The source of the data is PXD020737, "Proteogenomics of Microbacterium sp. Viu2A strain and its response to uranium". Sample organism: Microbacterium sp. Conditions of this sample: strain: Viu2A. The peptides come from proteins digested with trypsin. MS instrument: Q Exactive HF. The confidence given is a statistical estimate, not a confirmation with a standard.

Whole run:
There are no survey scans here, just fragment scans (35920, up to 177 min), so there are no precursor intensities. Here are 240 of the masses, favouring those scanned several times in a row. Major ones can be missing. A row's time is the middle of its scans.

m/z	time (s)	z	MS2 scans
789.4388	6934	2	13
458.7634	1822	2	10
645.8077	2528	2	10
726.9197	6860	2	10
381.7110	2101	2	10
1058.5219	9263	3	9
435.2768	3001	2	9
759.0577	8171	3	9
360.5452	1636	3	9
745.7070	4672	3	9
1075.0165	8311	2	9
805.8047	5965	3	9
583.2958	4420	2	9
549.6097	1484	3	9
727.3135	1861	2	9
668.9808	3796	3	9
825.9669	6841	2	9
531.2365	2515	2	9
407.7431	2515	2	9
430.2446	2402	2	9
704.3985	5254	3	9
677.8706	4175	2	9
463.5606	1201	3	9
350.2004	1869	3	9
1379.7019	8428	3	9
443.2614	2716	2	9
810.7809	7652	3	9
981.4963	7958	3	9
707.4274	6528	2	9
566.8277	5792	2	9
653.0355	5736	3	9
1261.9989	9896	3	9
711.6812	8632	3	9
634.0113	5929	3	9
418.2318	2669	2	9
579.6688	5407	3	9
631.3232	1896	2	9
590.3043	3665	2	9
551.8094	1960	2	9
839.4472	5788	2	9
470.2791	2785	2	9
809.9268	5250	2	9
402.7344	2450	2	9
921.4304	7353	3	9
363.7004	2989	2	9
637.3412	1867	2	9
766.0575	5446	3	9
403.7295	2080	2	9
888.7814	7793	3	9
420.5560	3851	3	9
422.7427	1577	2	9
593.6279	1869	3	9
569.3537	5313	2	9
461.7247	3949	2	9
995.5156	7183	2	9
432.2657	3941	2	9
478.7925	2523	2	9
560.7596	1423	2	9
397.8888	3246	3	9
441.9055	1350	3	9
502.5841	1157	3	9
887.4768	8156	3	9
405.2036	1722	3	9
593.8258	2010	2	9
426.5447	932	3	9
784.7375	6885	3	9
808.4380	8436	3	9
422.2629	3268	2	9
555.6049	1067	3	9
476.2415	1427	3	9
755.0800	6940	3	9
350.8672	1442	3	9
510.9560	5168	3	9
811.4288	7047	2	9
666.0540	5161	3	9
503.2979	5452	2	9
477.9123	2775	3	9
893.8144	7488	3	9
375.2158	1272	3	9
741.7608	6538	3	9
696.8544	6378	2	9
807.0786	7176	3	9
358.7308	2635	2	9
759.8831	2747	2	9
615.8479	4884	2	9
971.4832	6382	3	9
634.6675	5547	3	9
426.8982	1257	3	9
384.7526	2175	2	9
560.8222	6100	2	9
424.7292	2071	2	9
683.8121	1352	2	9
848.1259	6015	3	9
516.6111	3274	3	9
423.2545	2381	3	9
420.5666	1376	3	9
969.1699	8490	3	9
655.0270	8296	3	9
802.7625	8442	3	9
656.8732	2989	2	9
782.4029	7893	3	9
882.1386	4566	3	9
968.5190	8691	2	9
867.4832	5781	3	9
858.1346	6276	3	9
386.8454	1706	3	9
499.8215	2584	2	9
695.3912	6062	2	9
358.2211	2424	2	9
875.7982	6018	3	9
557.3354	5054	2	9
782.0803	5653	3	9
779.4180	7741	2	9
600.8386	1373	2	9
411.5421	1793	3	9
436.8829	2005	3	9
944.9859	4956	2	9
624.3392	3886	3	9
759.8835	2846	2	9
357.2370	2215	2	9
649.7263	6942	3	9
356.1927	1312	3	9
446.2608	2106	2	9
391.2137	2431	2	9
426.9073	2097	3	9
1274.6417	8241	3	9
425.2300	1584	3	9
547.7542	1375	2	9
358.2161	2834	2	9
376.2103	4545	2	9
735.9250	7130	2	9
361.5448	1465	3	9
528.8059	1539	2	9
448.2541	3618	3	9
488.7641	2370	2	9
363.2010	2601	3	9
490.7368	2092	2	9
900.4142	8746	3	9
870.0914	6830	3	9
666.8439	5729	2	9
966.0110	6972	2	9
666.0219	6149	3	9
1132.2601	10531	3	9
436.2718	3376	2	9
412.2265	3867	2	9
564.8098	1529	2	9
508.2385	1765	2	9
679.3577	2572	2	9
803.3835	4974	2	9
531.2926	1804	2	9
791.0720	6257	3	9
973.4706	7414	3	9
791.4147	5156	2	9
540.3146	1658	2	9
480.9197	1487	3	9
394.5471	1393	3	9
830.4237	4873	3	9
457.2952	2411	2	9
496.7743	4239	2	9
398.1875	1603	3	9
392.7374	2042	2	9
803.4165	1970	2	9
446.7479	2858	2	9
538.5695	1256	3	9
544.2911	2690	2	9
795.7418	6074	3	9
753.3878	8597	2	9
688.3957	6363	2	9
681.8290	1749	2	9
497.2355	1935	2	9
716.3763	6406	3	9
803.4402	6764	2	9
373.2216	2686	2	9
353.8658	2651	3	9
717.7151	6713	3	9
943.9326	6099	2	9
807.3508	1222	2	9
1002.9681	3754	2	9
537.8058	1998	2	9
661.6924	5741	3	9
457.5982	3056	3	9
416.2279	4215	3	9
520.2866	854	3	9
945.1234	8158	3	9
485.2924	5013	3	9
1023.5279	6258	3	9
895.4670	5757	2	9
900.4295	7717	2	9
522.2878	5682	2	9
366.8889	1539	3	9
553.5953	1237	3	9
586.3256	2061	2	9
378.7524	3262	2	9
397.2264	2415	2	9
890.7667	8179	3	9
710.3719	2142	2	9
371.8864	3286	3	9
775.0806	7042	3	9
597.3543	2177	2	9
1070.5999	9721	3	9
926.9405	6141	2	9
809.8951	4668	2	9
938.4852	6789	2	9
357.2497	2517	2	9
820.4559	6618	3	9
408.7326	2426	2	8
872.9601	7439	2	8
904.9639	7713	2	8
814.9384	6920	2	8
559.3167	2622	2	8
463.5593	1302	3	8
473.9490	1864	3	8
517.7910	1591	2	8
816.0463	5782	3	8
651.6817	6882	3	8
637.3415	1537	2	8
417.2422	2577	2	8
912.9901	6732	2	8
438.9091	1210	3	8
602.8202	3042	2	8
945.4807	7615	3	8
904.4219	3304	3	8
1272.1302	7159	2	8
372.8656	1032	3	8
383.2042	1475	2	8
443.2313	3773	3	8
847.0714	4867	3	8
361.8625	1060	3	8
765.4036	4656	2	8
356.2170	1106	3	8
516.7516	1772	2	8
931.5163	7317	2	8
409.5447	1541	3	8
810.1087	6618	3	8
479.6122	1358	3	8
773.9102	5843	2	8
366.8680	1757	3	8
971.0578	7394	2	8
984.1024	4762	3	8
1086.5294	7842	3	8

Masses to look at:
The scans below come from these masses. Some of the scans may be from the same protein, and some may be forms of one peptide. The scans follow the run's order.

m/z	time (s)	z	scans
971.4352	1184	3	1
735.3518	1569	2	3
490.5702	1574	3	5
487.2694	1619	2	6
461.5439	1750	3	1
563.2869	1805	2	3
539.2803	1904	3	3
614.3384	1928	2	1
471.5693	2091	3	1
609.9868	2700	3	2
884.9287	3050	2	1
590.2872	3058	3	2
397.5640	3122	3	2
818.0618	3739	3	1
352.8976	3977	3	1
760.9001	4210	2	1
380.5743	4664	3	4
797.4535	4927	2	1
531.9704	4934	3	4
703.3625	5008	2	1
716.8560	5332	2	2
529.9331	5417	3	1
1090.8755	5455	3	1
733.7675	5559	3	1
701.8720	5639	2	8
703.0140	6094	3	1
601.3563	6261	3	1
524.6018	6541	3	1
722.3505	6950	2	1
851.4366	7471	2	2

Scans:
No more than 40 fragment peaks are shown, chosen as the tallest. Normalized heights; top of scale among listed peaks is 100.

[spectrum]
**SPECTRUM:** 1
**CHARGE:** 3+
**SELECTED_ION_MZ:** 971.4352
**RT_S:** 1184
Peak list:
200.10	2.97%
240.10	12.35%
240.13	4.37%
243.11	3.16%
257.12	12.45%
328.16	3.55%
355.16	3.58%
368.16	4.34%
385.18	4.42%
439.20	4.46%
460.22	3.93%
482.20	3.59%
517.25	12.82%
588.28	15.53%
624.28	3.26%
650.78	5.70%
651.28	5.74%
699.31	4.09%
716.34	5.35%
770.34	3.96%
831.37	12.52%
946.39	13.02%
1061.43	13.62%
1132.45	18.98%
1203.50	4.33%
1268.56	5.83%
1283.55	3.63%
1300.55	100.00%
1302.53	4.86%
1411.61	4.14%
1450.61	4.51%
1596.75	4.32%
Call: no confident match

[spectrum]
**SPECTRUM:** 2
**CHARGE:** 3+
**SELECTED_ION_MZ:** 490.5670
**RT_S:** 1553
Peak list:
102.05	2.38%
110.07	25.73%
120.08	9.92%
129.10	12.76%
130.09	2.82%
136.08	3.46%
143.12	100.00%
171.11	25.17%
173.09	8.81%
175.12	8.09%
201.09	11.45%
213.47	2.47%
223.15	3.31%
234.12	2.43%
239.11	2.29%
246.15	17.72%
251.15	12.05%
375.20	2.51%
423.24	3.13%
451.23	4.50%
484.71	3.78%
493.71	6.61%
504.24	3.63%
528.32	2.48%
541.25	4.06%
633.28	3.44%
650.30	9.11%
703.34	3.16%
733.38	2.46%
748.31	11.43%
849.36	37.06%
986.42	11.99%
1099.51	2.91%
Call: AVAELHTDEEEAR, probability 0.99
Fragment assignments: 102.05 (imm E), 110.07 (imm H), 143.12 (a2), 171.11 (b2), 173.09 (internal AE-CO), 175.12 (y1), 201.09 (internal AE), 223.15 (internal LH-CO), 239.11 (internal HT), 246.15 (y2), 251.15 (internal LH), 375.20 (y3), 451.23 (internal AELH), 484.71 (y8-H2O^2+), 493.71 (y8^2+), 504.24 (y4), 541.25 (y9-H2O^2+), 633.28 (y5), 650.30 (y11^2+), 748.31 (y6), 849.36 (y7), 986.42 (y8)

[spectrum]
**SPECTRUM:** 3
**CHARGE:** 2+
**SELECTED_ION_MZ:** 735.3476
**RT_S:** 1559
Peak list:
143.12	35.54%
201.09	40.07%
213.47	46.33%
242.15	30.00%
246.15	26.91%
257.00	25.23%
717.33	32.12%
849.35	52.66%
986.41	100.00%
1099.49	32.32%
Same neutral mass as scan 2, at another charge and at about the same time. The peaks in common include scan 2's y2, y7 and y8.
Call: AVAELHTDEEEAR, probability 0.90
Fragment assignments: 143.12 (a2), 201.09 (internal AE), 242.15 (b3), 246.15 (y2), 849.35 (y7), 986.41 (y8), 1099.49 (y9)

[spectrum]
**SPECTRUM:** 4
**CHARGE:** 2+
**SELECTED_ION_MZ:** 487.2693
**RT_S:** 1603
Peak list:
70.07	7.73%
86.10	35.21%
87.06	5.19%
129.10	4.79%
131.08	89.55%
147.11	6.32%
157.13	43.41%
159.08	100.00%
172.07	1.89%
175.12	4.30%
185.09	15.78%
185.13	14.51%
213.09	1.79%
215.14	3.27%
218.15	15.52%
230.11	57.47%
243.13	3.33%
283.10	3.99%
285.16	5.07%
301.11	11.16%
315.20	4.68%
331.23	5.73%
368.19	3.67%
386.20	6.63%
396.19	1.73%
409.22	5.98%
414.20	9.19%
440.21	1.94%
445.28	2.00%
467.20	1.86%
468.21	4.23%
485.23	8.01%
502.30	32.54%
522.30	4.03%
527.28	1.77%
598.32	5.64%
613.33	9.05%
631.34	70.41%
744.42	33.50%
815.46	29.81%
Call: SAAIEGNIAK, probability 0.99
Fragment assignments: 86.10 (imm L/I), 87.06 (imm N), 129.10 (y1-H2O), 131.08 (a2), 147.11 (y1), 157.13 (internal AI-CO), 159.08 (b2), 172.07 (internal GN), 185.13 (internal AI), 215.14 (internal IE-CO), 218.15 (y2), 230.11 (b3), 243.13 (internal IE), 283.10 (internal EGN-H2O), 285.16 (internal GNI), 301.11 (internal EGN), 331.23 (y3), 414.20 (internal IEGN), 445.28 (y4), 502.30 (y5), 613.33 (y6-H2O), 631.34 (y6), 744.42 (y7), 815.46 (y8)

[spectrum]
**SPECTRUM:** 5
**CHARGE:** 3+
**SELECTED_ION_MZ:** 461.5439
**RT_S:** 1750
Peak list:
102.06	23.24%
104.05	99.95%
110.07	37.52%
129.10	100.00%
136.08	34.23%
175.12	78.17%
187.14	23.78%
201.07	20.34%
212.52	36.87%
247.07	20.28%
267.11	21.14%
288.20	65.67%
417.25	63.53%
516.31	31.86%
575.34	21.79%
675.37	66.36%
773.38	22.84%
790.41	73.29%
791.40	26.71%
Call: EHSPDGDEVELR, probability 0.90
Fragment assignments: 102.06 (a1), 110.07 (imm H), 175.12 (y1), 267.11 (b2), 288.20 (y2), 417.25 (y3), 516.31 (y4)

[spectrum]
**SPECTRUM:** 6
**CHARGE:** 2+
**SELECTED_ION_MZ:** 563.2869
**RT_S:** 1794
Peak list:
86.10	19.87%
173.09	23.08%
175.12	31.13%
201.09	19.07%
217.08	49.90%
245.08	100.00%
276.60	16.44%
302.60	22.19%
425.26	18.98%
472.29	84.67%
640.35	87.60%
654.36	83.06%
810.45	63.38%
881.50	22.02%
Call: DEAGLSQHLR, probability 0.99
Fragment assignments: 86.10 (imm L/I), 173.09 (internal EA-CO), 175.12 (y1), 201.09 (internal EA), 217.08 (a2), 245.08 (b2), 425.26 (y3), 640.35 (y5), 810.45 (y7), 881.50 (y8)

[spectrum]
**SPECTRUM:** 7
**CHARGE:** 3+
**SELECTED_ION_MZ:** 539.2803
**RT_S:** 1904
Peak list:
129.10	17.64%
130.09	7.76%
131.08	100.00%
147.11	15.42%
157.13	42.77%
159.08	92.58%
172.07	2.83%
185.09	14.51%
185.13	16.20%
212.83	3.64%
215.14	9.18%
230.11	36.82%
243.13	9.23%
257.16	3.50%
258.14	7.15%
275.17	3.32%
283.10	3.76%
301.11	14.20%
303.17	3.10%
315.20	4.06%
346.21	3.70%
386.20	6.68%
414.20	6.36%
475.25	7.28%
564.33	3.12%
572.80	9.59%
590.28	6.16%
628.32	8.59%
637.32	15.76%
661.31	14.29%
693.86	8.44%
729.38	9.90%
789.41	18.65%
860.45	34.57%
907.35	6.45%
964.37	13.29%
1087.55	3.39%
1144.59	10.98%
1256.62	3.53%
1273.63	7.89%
Compared with scan 4, the neutral mass is about 642.30 Da heavier. The peaks in common include that scan's b2, b3 and y1. Shifted by that mass: that scan's y2 to 860.45 (y8 here), y5 to 1144.59 (y11 here), y6 to 1273.63 (y12 here).
Call: SAAIEGNIAKADEAQK, probability 0.99
Fragment assignments: 129.10 (y1-H2O), 130.09 (y1-NH3), 131.08 (a2), 147.11 (y1), 157.13 (internal AI-CO), 159.08 (b2), 172.07 (internal GN), 185.13 (internal AI), 215.14 (internal IE-CO), 230.11 (b3), 243.13 (internal IE), 257.16 (y2-H2O), 258.14 (y2-NH3), 275.17 (y2), 283.10 (internal EGN-H2O), 301.11 (internal EGN), 346.21 (y3), 386.20 (y7-H2O^2+), 414.20 (internal IEGN), 475.25 (y4), 572.80 (y11^2+), 590.28 (y5), 628.32 (y12-H2O^2+), 637.32 (y12^2+), 661.31 (y6), 693.86 (y13^2+), 729.38 (y14^2+), 789.41 (y7), 860.45 (y8), 1144.59 (y11), 1256.62 (y12-NH3), 1273.63 (y12)

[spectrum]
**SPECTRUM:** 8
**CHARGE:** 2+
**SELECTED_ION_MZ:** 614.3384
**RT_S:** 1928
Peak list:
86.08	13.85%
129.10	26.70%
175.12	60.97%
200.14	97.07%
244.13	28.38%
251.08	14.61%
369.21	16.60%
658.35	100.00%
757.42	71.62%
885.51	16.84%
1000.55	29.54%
Call: NIDKVGTPIDR, probability 0.99
Fragment assignments: 175.12 (y1), 200.14 (a2), 244.13 (internal DK), 369.21 (internal GTPI), 658.35 (y6), 757.42 (y7), 885.51 (y8), 1000.55 (y9)

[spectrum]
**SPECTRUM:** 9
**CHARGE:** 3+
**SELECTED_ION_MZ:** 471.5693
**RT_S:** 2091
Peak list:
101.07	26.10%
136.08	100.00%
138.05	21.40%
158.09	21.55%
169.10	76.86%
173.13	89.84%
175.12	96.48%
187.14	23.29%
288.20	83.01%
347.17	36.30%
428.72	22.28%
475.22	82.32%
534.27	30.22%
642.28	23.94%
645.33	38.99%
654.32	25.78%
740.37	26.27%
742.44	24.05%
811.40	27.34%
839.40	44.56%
Call: FRTEYAAVQGDR, probability 0.99
Fragment assignments: 101.07 (imm Q), 136.08 (imm Y), 158.09 (y1-NH3), 175.12 (y1), 347.17 (y3), 475.22 (y4), 534.27 (b4), 645.33 (y6), 839.40 (b7)

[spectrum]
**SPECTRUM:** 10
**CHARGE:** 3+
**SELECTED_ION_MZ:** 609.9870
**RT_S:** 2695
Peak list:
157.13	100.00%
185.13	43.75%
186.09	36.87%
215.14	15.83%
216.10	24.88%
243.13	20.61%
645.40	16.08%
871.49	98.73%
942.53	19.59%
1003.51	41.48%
Call: AIIEESQDAPEGTLARK, probability 0.90
Fragment assignments: 157.13 (a2), 185.13 (b2), 215.14 (internal TL), 216.10 (internal SQ), 243.13 (internal IE), 645.40 (y6), 871.49 (y8), 942.53 (y9)

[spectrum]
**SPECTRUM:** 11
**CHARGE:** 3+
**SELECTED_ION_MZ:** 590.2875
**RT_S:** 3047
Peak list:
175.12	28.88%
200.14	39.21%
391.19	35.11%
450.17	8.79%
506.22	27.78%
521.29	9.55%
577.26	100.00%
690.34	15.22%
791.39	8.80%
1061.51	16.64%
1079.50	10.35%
Call: NIVHGINDDTIADTDR, probability 0.90
Fragment assignments: 175.12 (y1), 200.14 (a2), 391.19 (y3), 506.22 (y4), 521.29 (b5), 577.26 (y5), 690.34 (y6), 791.39 (y7), 1061.51 (b10-H2O), 1079.50 (b10)

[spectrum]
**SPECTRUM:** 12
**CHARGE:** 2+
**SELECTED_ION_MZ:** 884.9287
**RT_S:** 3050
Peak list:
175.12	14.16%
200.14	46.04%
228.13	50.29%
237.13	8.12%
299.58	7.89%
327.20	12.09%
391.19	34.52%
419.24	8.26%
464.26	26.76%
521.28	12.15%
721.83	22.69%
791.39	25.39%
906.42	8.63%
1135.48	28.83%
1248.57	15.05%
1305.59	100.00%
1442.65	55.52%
The same neutral mass as scan 11, in a different charge state and at about the same time. Recurring here: scan 11's b5, y1, y3 and y7.
Call: NIVHGINDDTIADTDR, probability 0.99
Fragment assignments: 175.12 (y1), 200.14 (a2), 228.13 (b2), 237.13 (internal VH), 327.20 (b3), 391.19 (y3), 464.26 (b4), 521.28 (b5), 721.83 (y13^2+), 791.39 (y7), 906.42 (y8), 1135.48 (y10), 1248.57 (y11), 1305.59 (y12), 1442.65 (y13)

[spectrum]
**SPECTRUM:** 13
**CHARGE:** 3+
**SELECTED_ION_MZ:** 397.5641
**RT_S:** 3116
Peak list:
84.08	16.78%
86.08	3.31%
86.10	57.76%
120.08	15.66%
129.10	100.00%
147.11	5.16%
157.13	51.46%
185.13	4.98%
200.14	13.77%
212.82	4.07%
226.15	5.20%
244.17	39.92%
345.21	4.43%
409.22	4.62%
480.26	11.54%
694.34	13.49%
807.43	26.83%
Call: ALAKLDSFTPK, probability 0.99
Fragment assignments: 84.08 (imm K-NH3), 86.10 (imm L/I), 120.08 (imm F), 129.10 (y1-H2O), 147.11 (y1), 157.13 (a2), 185.13 (b2), 200.14 (internal AK), 226.15 (y2-H2O), 244.17 (y2), 345.21 (y3), 694.34 (y6), 807.43 (y7)

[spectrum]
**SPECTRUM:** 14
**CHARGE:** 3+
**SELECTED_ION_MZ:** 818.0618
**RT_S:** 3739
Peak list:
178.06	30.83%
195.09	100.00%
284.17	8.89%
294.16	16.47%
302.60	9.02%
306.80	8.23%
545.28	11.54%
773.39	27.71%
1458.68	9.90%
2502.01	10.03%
Call: GHVETVHSFTNDQNLIDNFHK, probability 0.90
Fragment assignments: 195.09 (b2), 284.17 (y2), 294.16 (b3), 545.28 (y4), 773.39 (y6)

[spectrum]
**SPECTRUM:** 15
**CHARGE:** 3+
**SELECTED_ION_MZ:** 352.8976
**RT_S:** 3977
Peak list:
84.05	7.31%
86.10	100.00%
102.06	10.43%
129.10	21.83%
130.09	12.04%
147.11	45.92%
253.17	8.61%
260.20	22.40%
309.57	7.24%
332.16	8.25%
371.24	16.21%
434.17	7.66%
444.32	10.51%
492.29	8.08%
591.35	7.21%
Call: IRTLEALLK, probability 0.99
Fragment assignments: 84.05 (imm E-H2O), 86.10 (imm L/I), 102.06 (imm E), 129.10 (y1-H2O), 130.09 (y1-NH3), 147.11 (y1), 253.17 (b2-NH3), 260.20 (y2), 371.24 (b3), 444.32 (y4)

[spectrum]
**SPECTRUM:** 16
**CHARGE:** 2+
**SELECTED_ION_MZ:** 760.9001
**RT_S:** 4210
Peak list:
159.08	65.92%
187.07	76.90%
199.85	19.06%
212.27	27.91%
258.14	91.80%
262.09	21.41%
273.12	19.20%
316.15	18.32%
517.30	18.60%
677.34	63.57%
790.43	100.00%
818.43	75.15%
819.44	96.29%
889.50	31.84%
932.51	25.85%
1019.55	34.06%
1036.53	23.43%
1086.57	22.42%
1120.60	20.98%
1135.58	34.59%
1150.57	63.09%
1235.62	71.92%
Call: SAVLNM(+15.99)VITETGAAK, probability 0.99
Fragment assignments: 159.08 (b2), 258.14 (b3), 262.09 (internal NM(+15.99)), 677.34 (y7), 790.43 (y8), 889.50 (y9), 1036.53 (y10), 1150.57 (y11)

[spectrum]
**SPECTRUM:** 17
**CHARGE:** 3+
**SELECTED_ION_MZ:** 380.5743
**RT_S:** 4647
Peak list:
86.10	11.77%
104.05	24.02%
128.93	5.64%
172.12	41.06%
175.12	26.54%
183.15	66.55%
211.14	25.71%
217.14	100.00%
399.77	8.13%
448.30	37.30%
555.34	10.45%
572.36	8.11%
Call: MIPLIGALRR, probability 0.90
Fragment assignments: 86.10 (imm L/I), 104.05 (imm M), 175.12 (y1), 183.15 (internal IP-CO), 211.14 (internal IP), 217.14 (a2), 399.77 (y7^2+), 448.30 (y8^2+), 555.34 (y5-NH3), 572.36 (y5)

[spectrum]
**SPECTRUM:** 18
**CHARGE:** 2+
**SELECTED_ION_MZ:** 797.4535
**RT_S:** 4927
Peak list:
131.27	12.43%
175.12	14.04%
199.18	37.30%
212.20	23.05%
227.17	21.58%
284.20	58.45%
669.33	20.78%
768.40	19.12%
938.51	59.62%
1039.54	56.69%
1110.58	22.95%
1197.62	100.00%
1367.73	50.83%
Call: LLGLSATGLVEVHER, probability 0.99
Fragment assignments: 175.12 (y1), 199.18 (a2), 227.17 (b2), 284.20 (b3), 669.33 (y5), 768.40 (y6), 938.51 (y8), 1039.54 (y9), 1110.58 (y10), 1197.62 (y11), 1367.73 (y13)

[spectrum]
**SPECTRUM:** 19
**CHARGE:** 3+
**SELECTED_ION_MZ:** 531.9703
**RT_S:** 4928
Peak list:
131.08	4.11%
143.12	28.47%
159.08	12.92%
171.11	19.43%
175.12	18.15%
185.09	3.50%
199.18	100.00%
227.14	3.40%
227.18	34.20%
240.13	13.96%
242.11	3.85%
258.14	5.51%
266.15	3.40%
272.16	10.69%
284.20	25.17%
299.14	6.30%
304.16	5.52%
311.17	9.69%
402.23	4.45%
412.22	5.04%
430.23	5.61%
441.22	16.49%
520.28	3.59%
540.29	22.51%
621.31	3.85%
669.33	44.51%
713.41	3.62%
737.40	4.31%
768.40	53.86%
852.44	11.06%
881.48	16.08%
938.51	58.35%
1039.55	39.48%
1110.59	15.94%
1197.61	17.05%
Same neutral mass as scan 18, in a different charge state and at about the same time. Recurring here: scan 18's b3, y1, y5, y6, y8, y9, y10 and y11.
Call: LLGLSATGLVEVHER, probability 0.99
Fragment assignments: 131.08 (internal SA-CO), 143.12 (internal LG-CO), 159.08 (internal SA), 171.11 (internal LG), 175.12 (y1), 199.18 (a2), 227.18 (b2), 240.13 (internal GLS-H2O), 258.14 (internal GLS), 272.16 (internal LSA), 284.20 (b3), 304.16 (y2), 441.22 (y3), 520.28 (y9^2+), 540.29 (y4), 669.33 (y5), 713.41 (b8), 768.40 (y6), 881.48 (y7), 938.51 (y8), 1039.55 (y9), 1110.59 (y10), 1197.61 (y11)

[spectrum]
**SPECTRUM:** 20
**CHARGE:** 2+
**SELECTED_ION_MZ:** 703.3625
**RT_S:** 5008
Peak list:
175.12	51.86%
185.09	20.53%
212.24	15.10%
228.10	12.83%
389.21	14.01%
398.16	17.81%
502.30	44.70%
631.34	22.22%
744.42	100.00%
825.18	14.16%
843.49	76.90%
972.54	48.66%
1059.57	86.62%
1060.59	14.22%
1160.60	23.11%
Call: SGTTSEVLELVDR, probability 0.99
Fragment assignments: 175.12 (y1), 228.10 (b3-H2O), 389.21 (y3), 502.30 (y4), 631.34 (y5), 744.42 (y6), 843.49 (y7), 972.54 (y8), 1059.57 (y9), 1160.60 (y10)

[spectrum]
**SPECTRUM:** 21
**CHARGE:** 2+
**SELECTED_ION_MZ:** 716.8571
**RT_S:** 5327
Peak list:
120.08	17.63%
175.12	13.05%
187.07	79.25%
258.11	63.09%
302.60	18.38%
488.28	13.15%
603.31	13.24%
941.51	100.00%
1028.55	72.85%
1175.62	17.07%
Call: DAAFSPLQDAIER, probability 0.99
Fragment assignments: 120.08 (imm F), 175.12 (y1), 187.07 (b2), 258.11 (b3), 488.28 (y4), 603.31 (y5), 941.51 (y8), 1028.55 (y9)

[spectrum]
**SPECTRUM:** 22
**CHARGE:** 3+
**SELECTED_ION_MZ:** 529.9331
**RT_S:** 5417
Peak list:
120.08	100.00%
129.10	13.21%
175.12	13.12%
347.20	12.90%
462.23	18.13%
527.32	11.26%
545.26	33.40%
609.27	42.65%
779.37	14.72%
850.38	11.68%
Call: KIGDLFASFM(+15.99)DTAR, probability 0.90
Fragment assignments: 120.08 (imm F), 175.12 (y1), 347.20 (y3), 462.23 (y4), 527.32 (b5), 609.27 (y5), 779.37 (y7-CH4SO)

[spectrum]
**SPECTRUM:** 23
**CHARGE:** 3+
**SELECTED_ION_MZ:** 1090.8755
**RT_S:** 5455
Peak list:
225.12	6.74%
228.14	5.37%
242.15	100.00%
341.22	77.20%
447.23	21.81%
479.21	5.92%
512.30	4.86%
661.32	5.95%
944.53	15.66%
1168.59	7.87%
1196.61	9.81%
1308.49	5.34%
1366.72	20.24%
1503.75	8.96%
Call: IQVIYSDDPATIDYTAHGIHDAIVVDNTGR picked at isotope +1, probability 0.90
Fragment assignments: 225.12 (b2-NH3), 228.14 (internal QV), 242.15 (b2), 341.22 (b3), 447.23 (y4), 661.32 (y6), 944.53 (y9), 1168.59 (y22^2+), 1196.61 (y11), 1366.72 (y13), 1503.75 (y14)

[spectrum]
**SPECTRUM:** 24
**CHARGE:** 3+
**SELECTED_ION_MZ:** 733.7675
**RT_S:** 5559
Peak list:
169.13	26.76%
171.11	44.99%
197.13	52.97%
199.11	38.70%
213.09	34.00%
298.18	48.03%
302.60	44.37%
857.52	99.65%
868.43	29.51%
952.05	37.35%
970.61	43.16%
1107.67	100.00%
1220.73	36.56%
Call: VPTPDVSLAVLHLTIARPATK, probability 0.90
Fragment assignments: 169.13 (a2), 171.11 (internal AV), 197.13 (b2), 199.11 (internal PT), 213.09 (internal PD), 298.18 (b3), 857.52 (y8), 970.61 (y9), 1107.67 (y10), 1220.73 (y11)

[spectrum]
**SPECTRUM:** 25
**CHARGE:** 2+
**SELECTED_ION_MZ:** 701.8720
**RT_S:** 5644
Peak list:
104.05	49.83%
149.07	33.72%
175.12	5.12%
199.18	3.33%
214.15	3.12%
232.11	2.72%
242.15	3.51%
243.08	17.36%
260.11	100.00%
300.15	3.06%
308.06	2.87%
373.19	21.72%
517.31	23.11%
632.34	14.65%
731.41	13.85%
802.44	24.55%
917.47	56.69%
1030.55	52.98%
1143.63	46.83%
Call: MQILDAVDAASLR, probability 0.99
Fragment assignments: 104.05 (imm M), 175.12 (y1), 214.15 (internal QI-CO), 232.11 (a2), 242.15 (internal QI), 243.08 (b2-NH3), 260.11 (b2), 373.19 (b3), 517.31 (y5), 632.34 (y6), 731.41 (y7), 802.44 (y8), 917.47 (y9), 1030.55 (y10), 1143.63 (y11)

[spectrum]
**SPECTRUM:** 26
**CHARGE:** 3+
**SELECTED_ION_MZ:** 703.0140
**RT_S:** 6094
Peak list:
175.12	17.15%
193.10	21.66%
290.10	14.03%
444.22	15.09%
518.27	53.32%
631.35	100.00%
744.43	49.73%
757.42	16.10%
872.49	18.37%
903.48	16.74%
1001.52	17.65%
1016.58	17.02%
Call: FAGSVTVDEEAEQIIANGTR, probability 0.90
Fragment assignments: 175.12 (y1), 444.22 (b5-H2O), 518.27 (y5), 631.35 (y6), 744.43 (y7), 872.49 (y8), 1001.52 (y9)

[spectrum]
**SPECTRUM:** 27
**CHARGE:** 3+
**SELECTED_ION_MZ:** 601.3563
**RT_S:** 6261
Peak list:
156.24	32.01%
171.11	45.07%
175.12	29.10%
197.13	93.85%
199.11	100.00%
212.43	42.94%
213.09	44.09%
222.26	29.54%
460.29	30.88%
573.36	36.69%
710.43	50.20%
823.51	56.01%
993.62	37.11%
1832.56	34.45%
Relative to scan 24, this peptide measures about 397.23 Da lighter. Recurring here: scan 24's b2. Moved by the same mass: scan 24's y8 to 460.29 (y4 here), y10 to 710.43 (y6 here), y11 to 823.51 (y7 here).
Call: VPTPDVSLAVLHLTIAR, probability 0.90
Fragment assignments: 171.11 (internal AV), 175.12 (y1), 197.13 (b2), 199.11 (internal PT), 213.09 (internal PD), 460.29 (y4), 573.36 (y5), 710.43 (y6), 823.51 (y7), 993.62 (y9)

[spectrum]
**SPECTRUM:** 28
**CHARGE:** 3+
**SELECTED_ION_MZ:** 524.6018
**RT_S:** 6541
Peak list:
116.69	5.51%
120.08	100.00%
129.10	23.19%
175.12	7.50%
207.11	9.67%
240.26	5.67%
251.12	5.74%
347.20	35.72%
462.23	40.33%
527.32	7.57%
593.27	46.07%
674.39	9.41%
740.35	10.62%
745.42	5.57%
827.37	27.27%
Compared with scan 22, the neutral mass is about 15.99 Da lighter. The peaks in common include that scan's b5, y1, y3 and y4. Shifted by that mass: that scan's y5 to 593.27.
Call: KIGDLFASFMDTAR, probability 0.99
Fragment assignments: 120.08 (imm F), 175.12 (y1), 347.20 (y3), 462.23 (y4), 527.32 (b5), 593.27 (y5), 674.39 (b6), 745.42 (b7), 827.37 (y7)

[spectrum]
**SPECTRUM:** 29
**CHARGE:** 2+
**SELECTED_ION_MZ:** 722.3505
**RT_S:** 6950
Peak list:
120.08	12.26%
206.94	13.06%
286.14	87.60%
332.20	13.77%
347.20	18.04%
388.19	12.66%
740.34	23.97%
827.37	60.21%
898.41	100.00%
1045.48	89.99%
Call: IGDLFASFMDTAR, probability 0.99
Fragment assignments: 120.08 (imm F), 286.14 (b3), 332.20 (internal LFA), 347.20 (y3), 740.34 (y6), 827.37 (y7), 898.41 (y8), 1045.48 (y9)

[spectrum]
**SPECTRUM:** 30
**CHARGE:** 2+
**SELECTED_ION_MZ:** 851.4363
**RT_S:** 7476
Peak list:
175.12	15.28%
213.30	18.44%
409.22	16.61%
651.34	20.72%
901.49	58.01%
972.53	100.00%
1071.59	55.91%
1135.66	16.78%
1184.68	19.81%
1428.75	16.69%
Call: AAMDELVAHLIEAYR, probability 0.99
Fragment assignments: 175.12 (y1), 409.22 (y3), 651.34 (y5), 901.49 (y7), 972.53 (y8), 1071.59 (y9), 1184.68 (y10), 1428.75 (y12)

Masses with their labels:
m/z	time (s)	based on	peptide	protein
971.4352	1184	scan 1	not assigned	-
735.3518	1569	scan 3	AVAELHTDEEEAR	WYL domain-containing protein (A0AAD3X508)
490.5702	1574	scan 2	AVAELHTDEEEAR	WYL domain-containing protein (A0AAD3X508)
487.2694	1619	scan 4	SAAIEGNIAK	F0F1 ATP synthase subunit B (A0ACD4B1V9)
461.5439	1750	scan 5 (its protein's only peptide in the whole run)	EHSPDGDEVELR	MEDS domain-containing protein (A0A4Y4B5G6) (rests on one peptide)
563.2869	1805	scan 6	DEAGLSQHLR	Glyceraldehyde-3-phosphate dehydrogenase (A0AAD3ZZN4)
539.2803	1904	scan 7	SAAIEGNIAKADEAQK	F0F1 ATP synthase subunit B (A0ACD4B1V9)
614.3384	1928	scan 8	NIDKVGTPIDR	Peptidase M13 (A0AAD3X4Q1)
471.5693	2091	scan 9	FRTEYAAVQGDR	xseA
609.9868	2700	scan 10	AIIEESQDAPEGTLARK	Peptidase M13 (A0AAD3X4Q1)
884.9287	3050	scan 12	NIVHGINDDTIADTDR	Glyceraldehyde-3-phosphate dehydrogenase (A0AAD3ZZN4)
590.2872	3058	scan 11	NIVHGINDDTIADTDR	Glyceraldehyde-3-phosphate dehydrogenase (A0AAD3ZZN4)
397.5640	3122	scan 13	ALAKLDSFTPK	Peptidase M13 (A0AAD3X4Q1)
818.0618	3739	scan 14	GHVETVHSFTNDQNLIDNFHK	Glyceraldehyde-3-phosphate dehydrogenase (A0AAD3ZZN4)
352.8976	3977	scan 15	IRTLEALLK	greA
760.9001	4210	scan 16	SAVLNM(+15.99)VITETGAAK	Glyceraldehyde-3-phosphate dehydrogenase (A0AAD3ZZN4)
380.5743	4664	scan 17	MIPLIGALRR	Glyceraldehyde-3-phosphate dehydrogenase (A0AAD3ZZN4)
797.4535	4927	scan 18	LLGLSATGLVEVHER	Glyceraldehyde-3-phosphate dehydrogenase (A0AAD3ZZN4)
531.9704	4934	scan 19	LLGLSATGLVEVHER	Glyceraldehyde-3-phosphate dehydrogenase (A0AAD3ZZN4)
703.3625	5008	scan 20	SGTTSEVLELVDR	Sugar isomerase (A0AAJ5VBH7)
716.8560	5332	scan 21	DAAFSPLQDAIER	WYL domain-containing protein (A0AAD3X508)
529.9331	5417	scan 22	KIGDLFASFM(+15.99)DTAR	Peptidase M13 (A0AAD3X4Q1)
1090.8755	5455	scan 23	IQVIYSDDPATIDYTAHGIHDAIVVDNTGR picked at isotope +1	Glyceraldehyde-3-phosphate dehydrogenase (A0AAD3ZZN4)
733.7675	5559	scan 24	VPTPDVSLAVLHLTIARPATK	Glyceraldehyde-3-phosphate dehydrogenase (A0AAD3ZZN4)
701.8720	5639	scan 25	MQILDAVDAASLR	rplS
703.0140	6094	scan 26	FAGSVTVDEEAEQIIANGTR	Glyceraldehyde-3-phosphate dehydrogenase (A0AAD3ZZN4)
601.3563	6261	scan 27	VPTPDVSLAVLHLTIAR	Glyceraldehyde-3-phosphate dehydrogenase (A0AAD3ZZN4)
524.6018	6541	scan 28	KIGDLFASFMDTAR	Peptidase M13 (A0AAD3X4Q1)
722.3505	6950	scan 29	IGDLFASFMDTAR	Peptidase M13 (A0AAD3X4Q1)
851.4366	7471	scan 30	AAMDELVAHLIEAYR	Peptidase M13 (A0AAD3X4Q1)

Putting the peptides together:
- Scans 2, 3 and 21: 2 peptides of WYL domain-containing protein (F6W70_08145, A0AAD3X508, Microbacterium maritypicum). These scans cover residues 153-165 and 318-330 of its 330 residues.
- Scans 4 and 7: 2 peptides of F0F1 ATP synthase subunit B (NMQ05_10740, A0ACD4B1V9, Microbacterium maritypicum). These scans cover residues 56-71 of its 184 residues.
- Scans 6, 11, 12, 14, 16, 17, 18, 19, 23, 24, 26 and 27: 10 peptides of Glyceraldehyde-3-phosphate dehydrogenase (F6W70_04825, A0AAD3ZZN4, Microbacterium maritypicum). These scans cover residues 21-30, 43-57, 183-232, 235-244, 263-278, 306-326, 333-347 and 367-387 of its 482 residues.
- Scans 8, 10, 13, 22, 28, 29 and 30: 6 peptides of Peptidase M13 (F6W70_01225, A0AAD3X4Q1, Microbacterium maritypicum). These scans cover residues 61-90, 350-364, 381-391 and 426-436 of its 654 residues.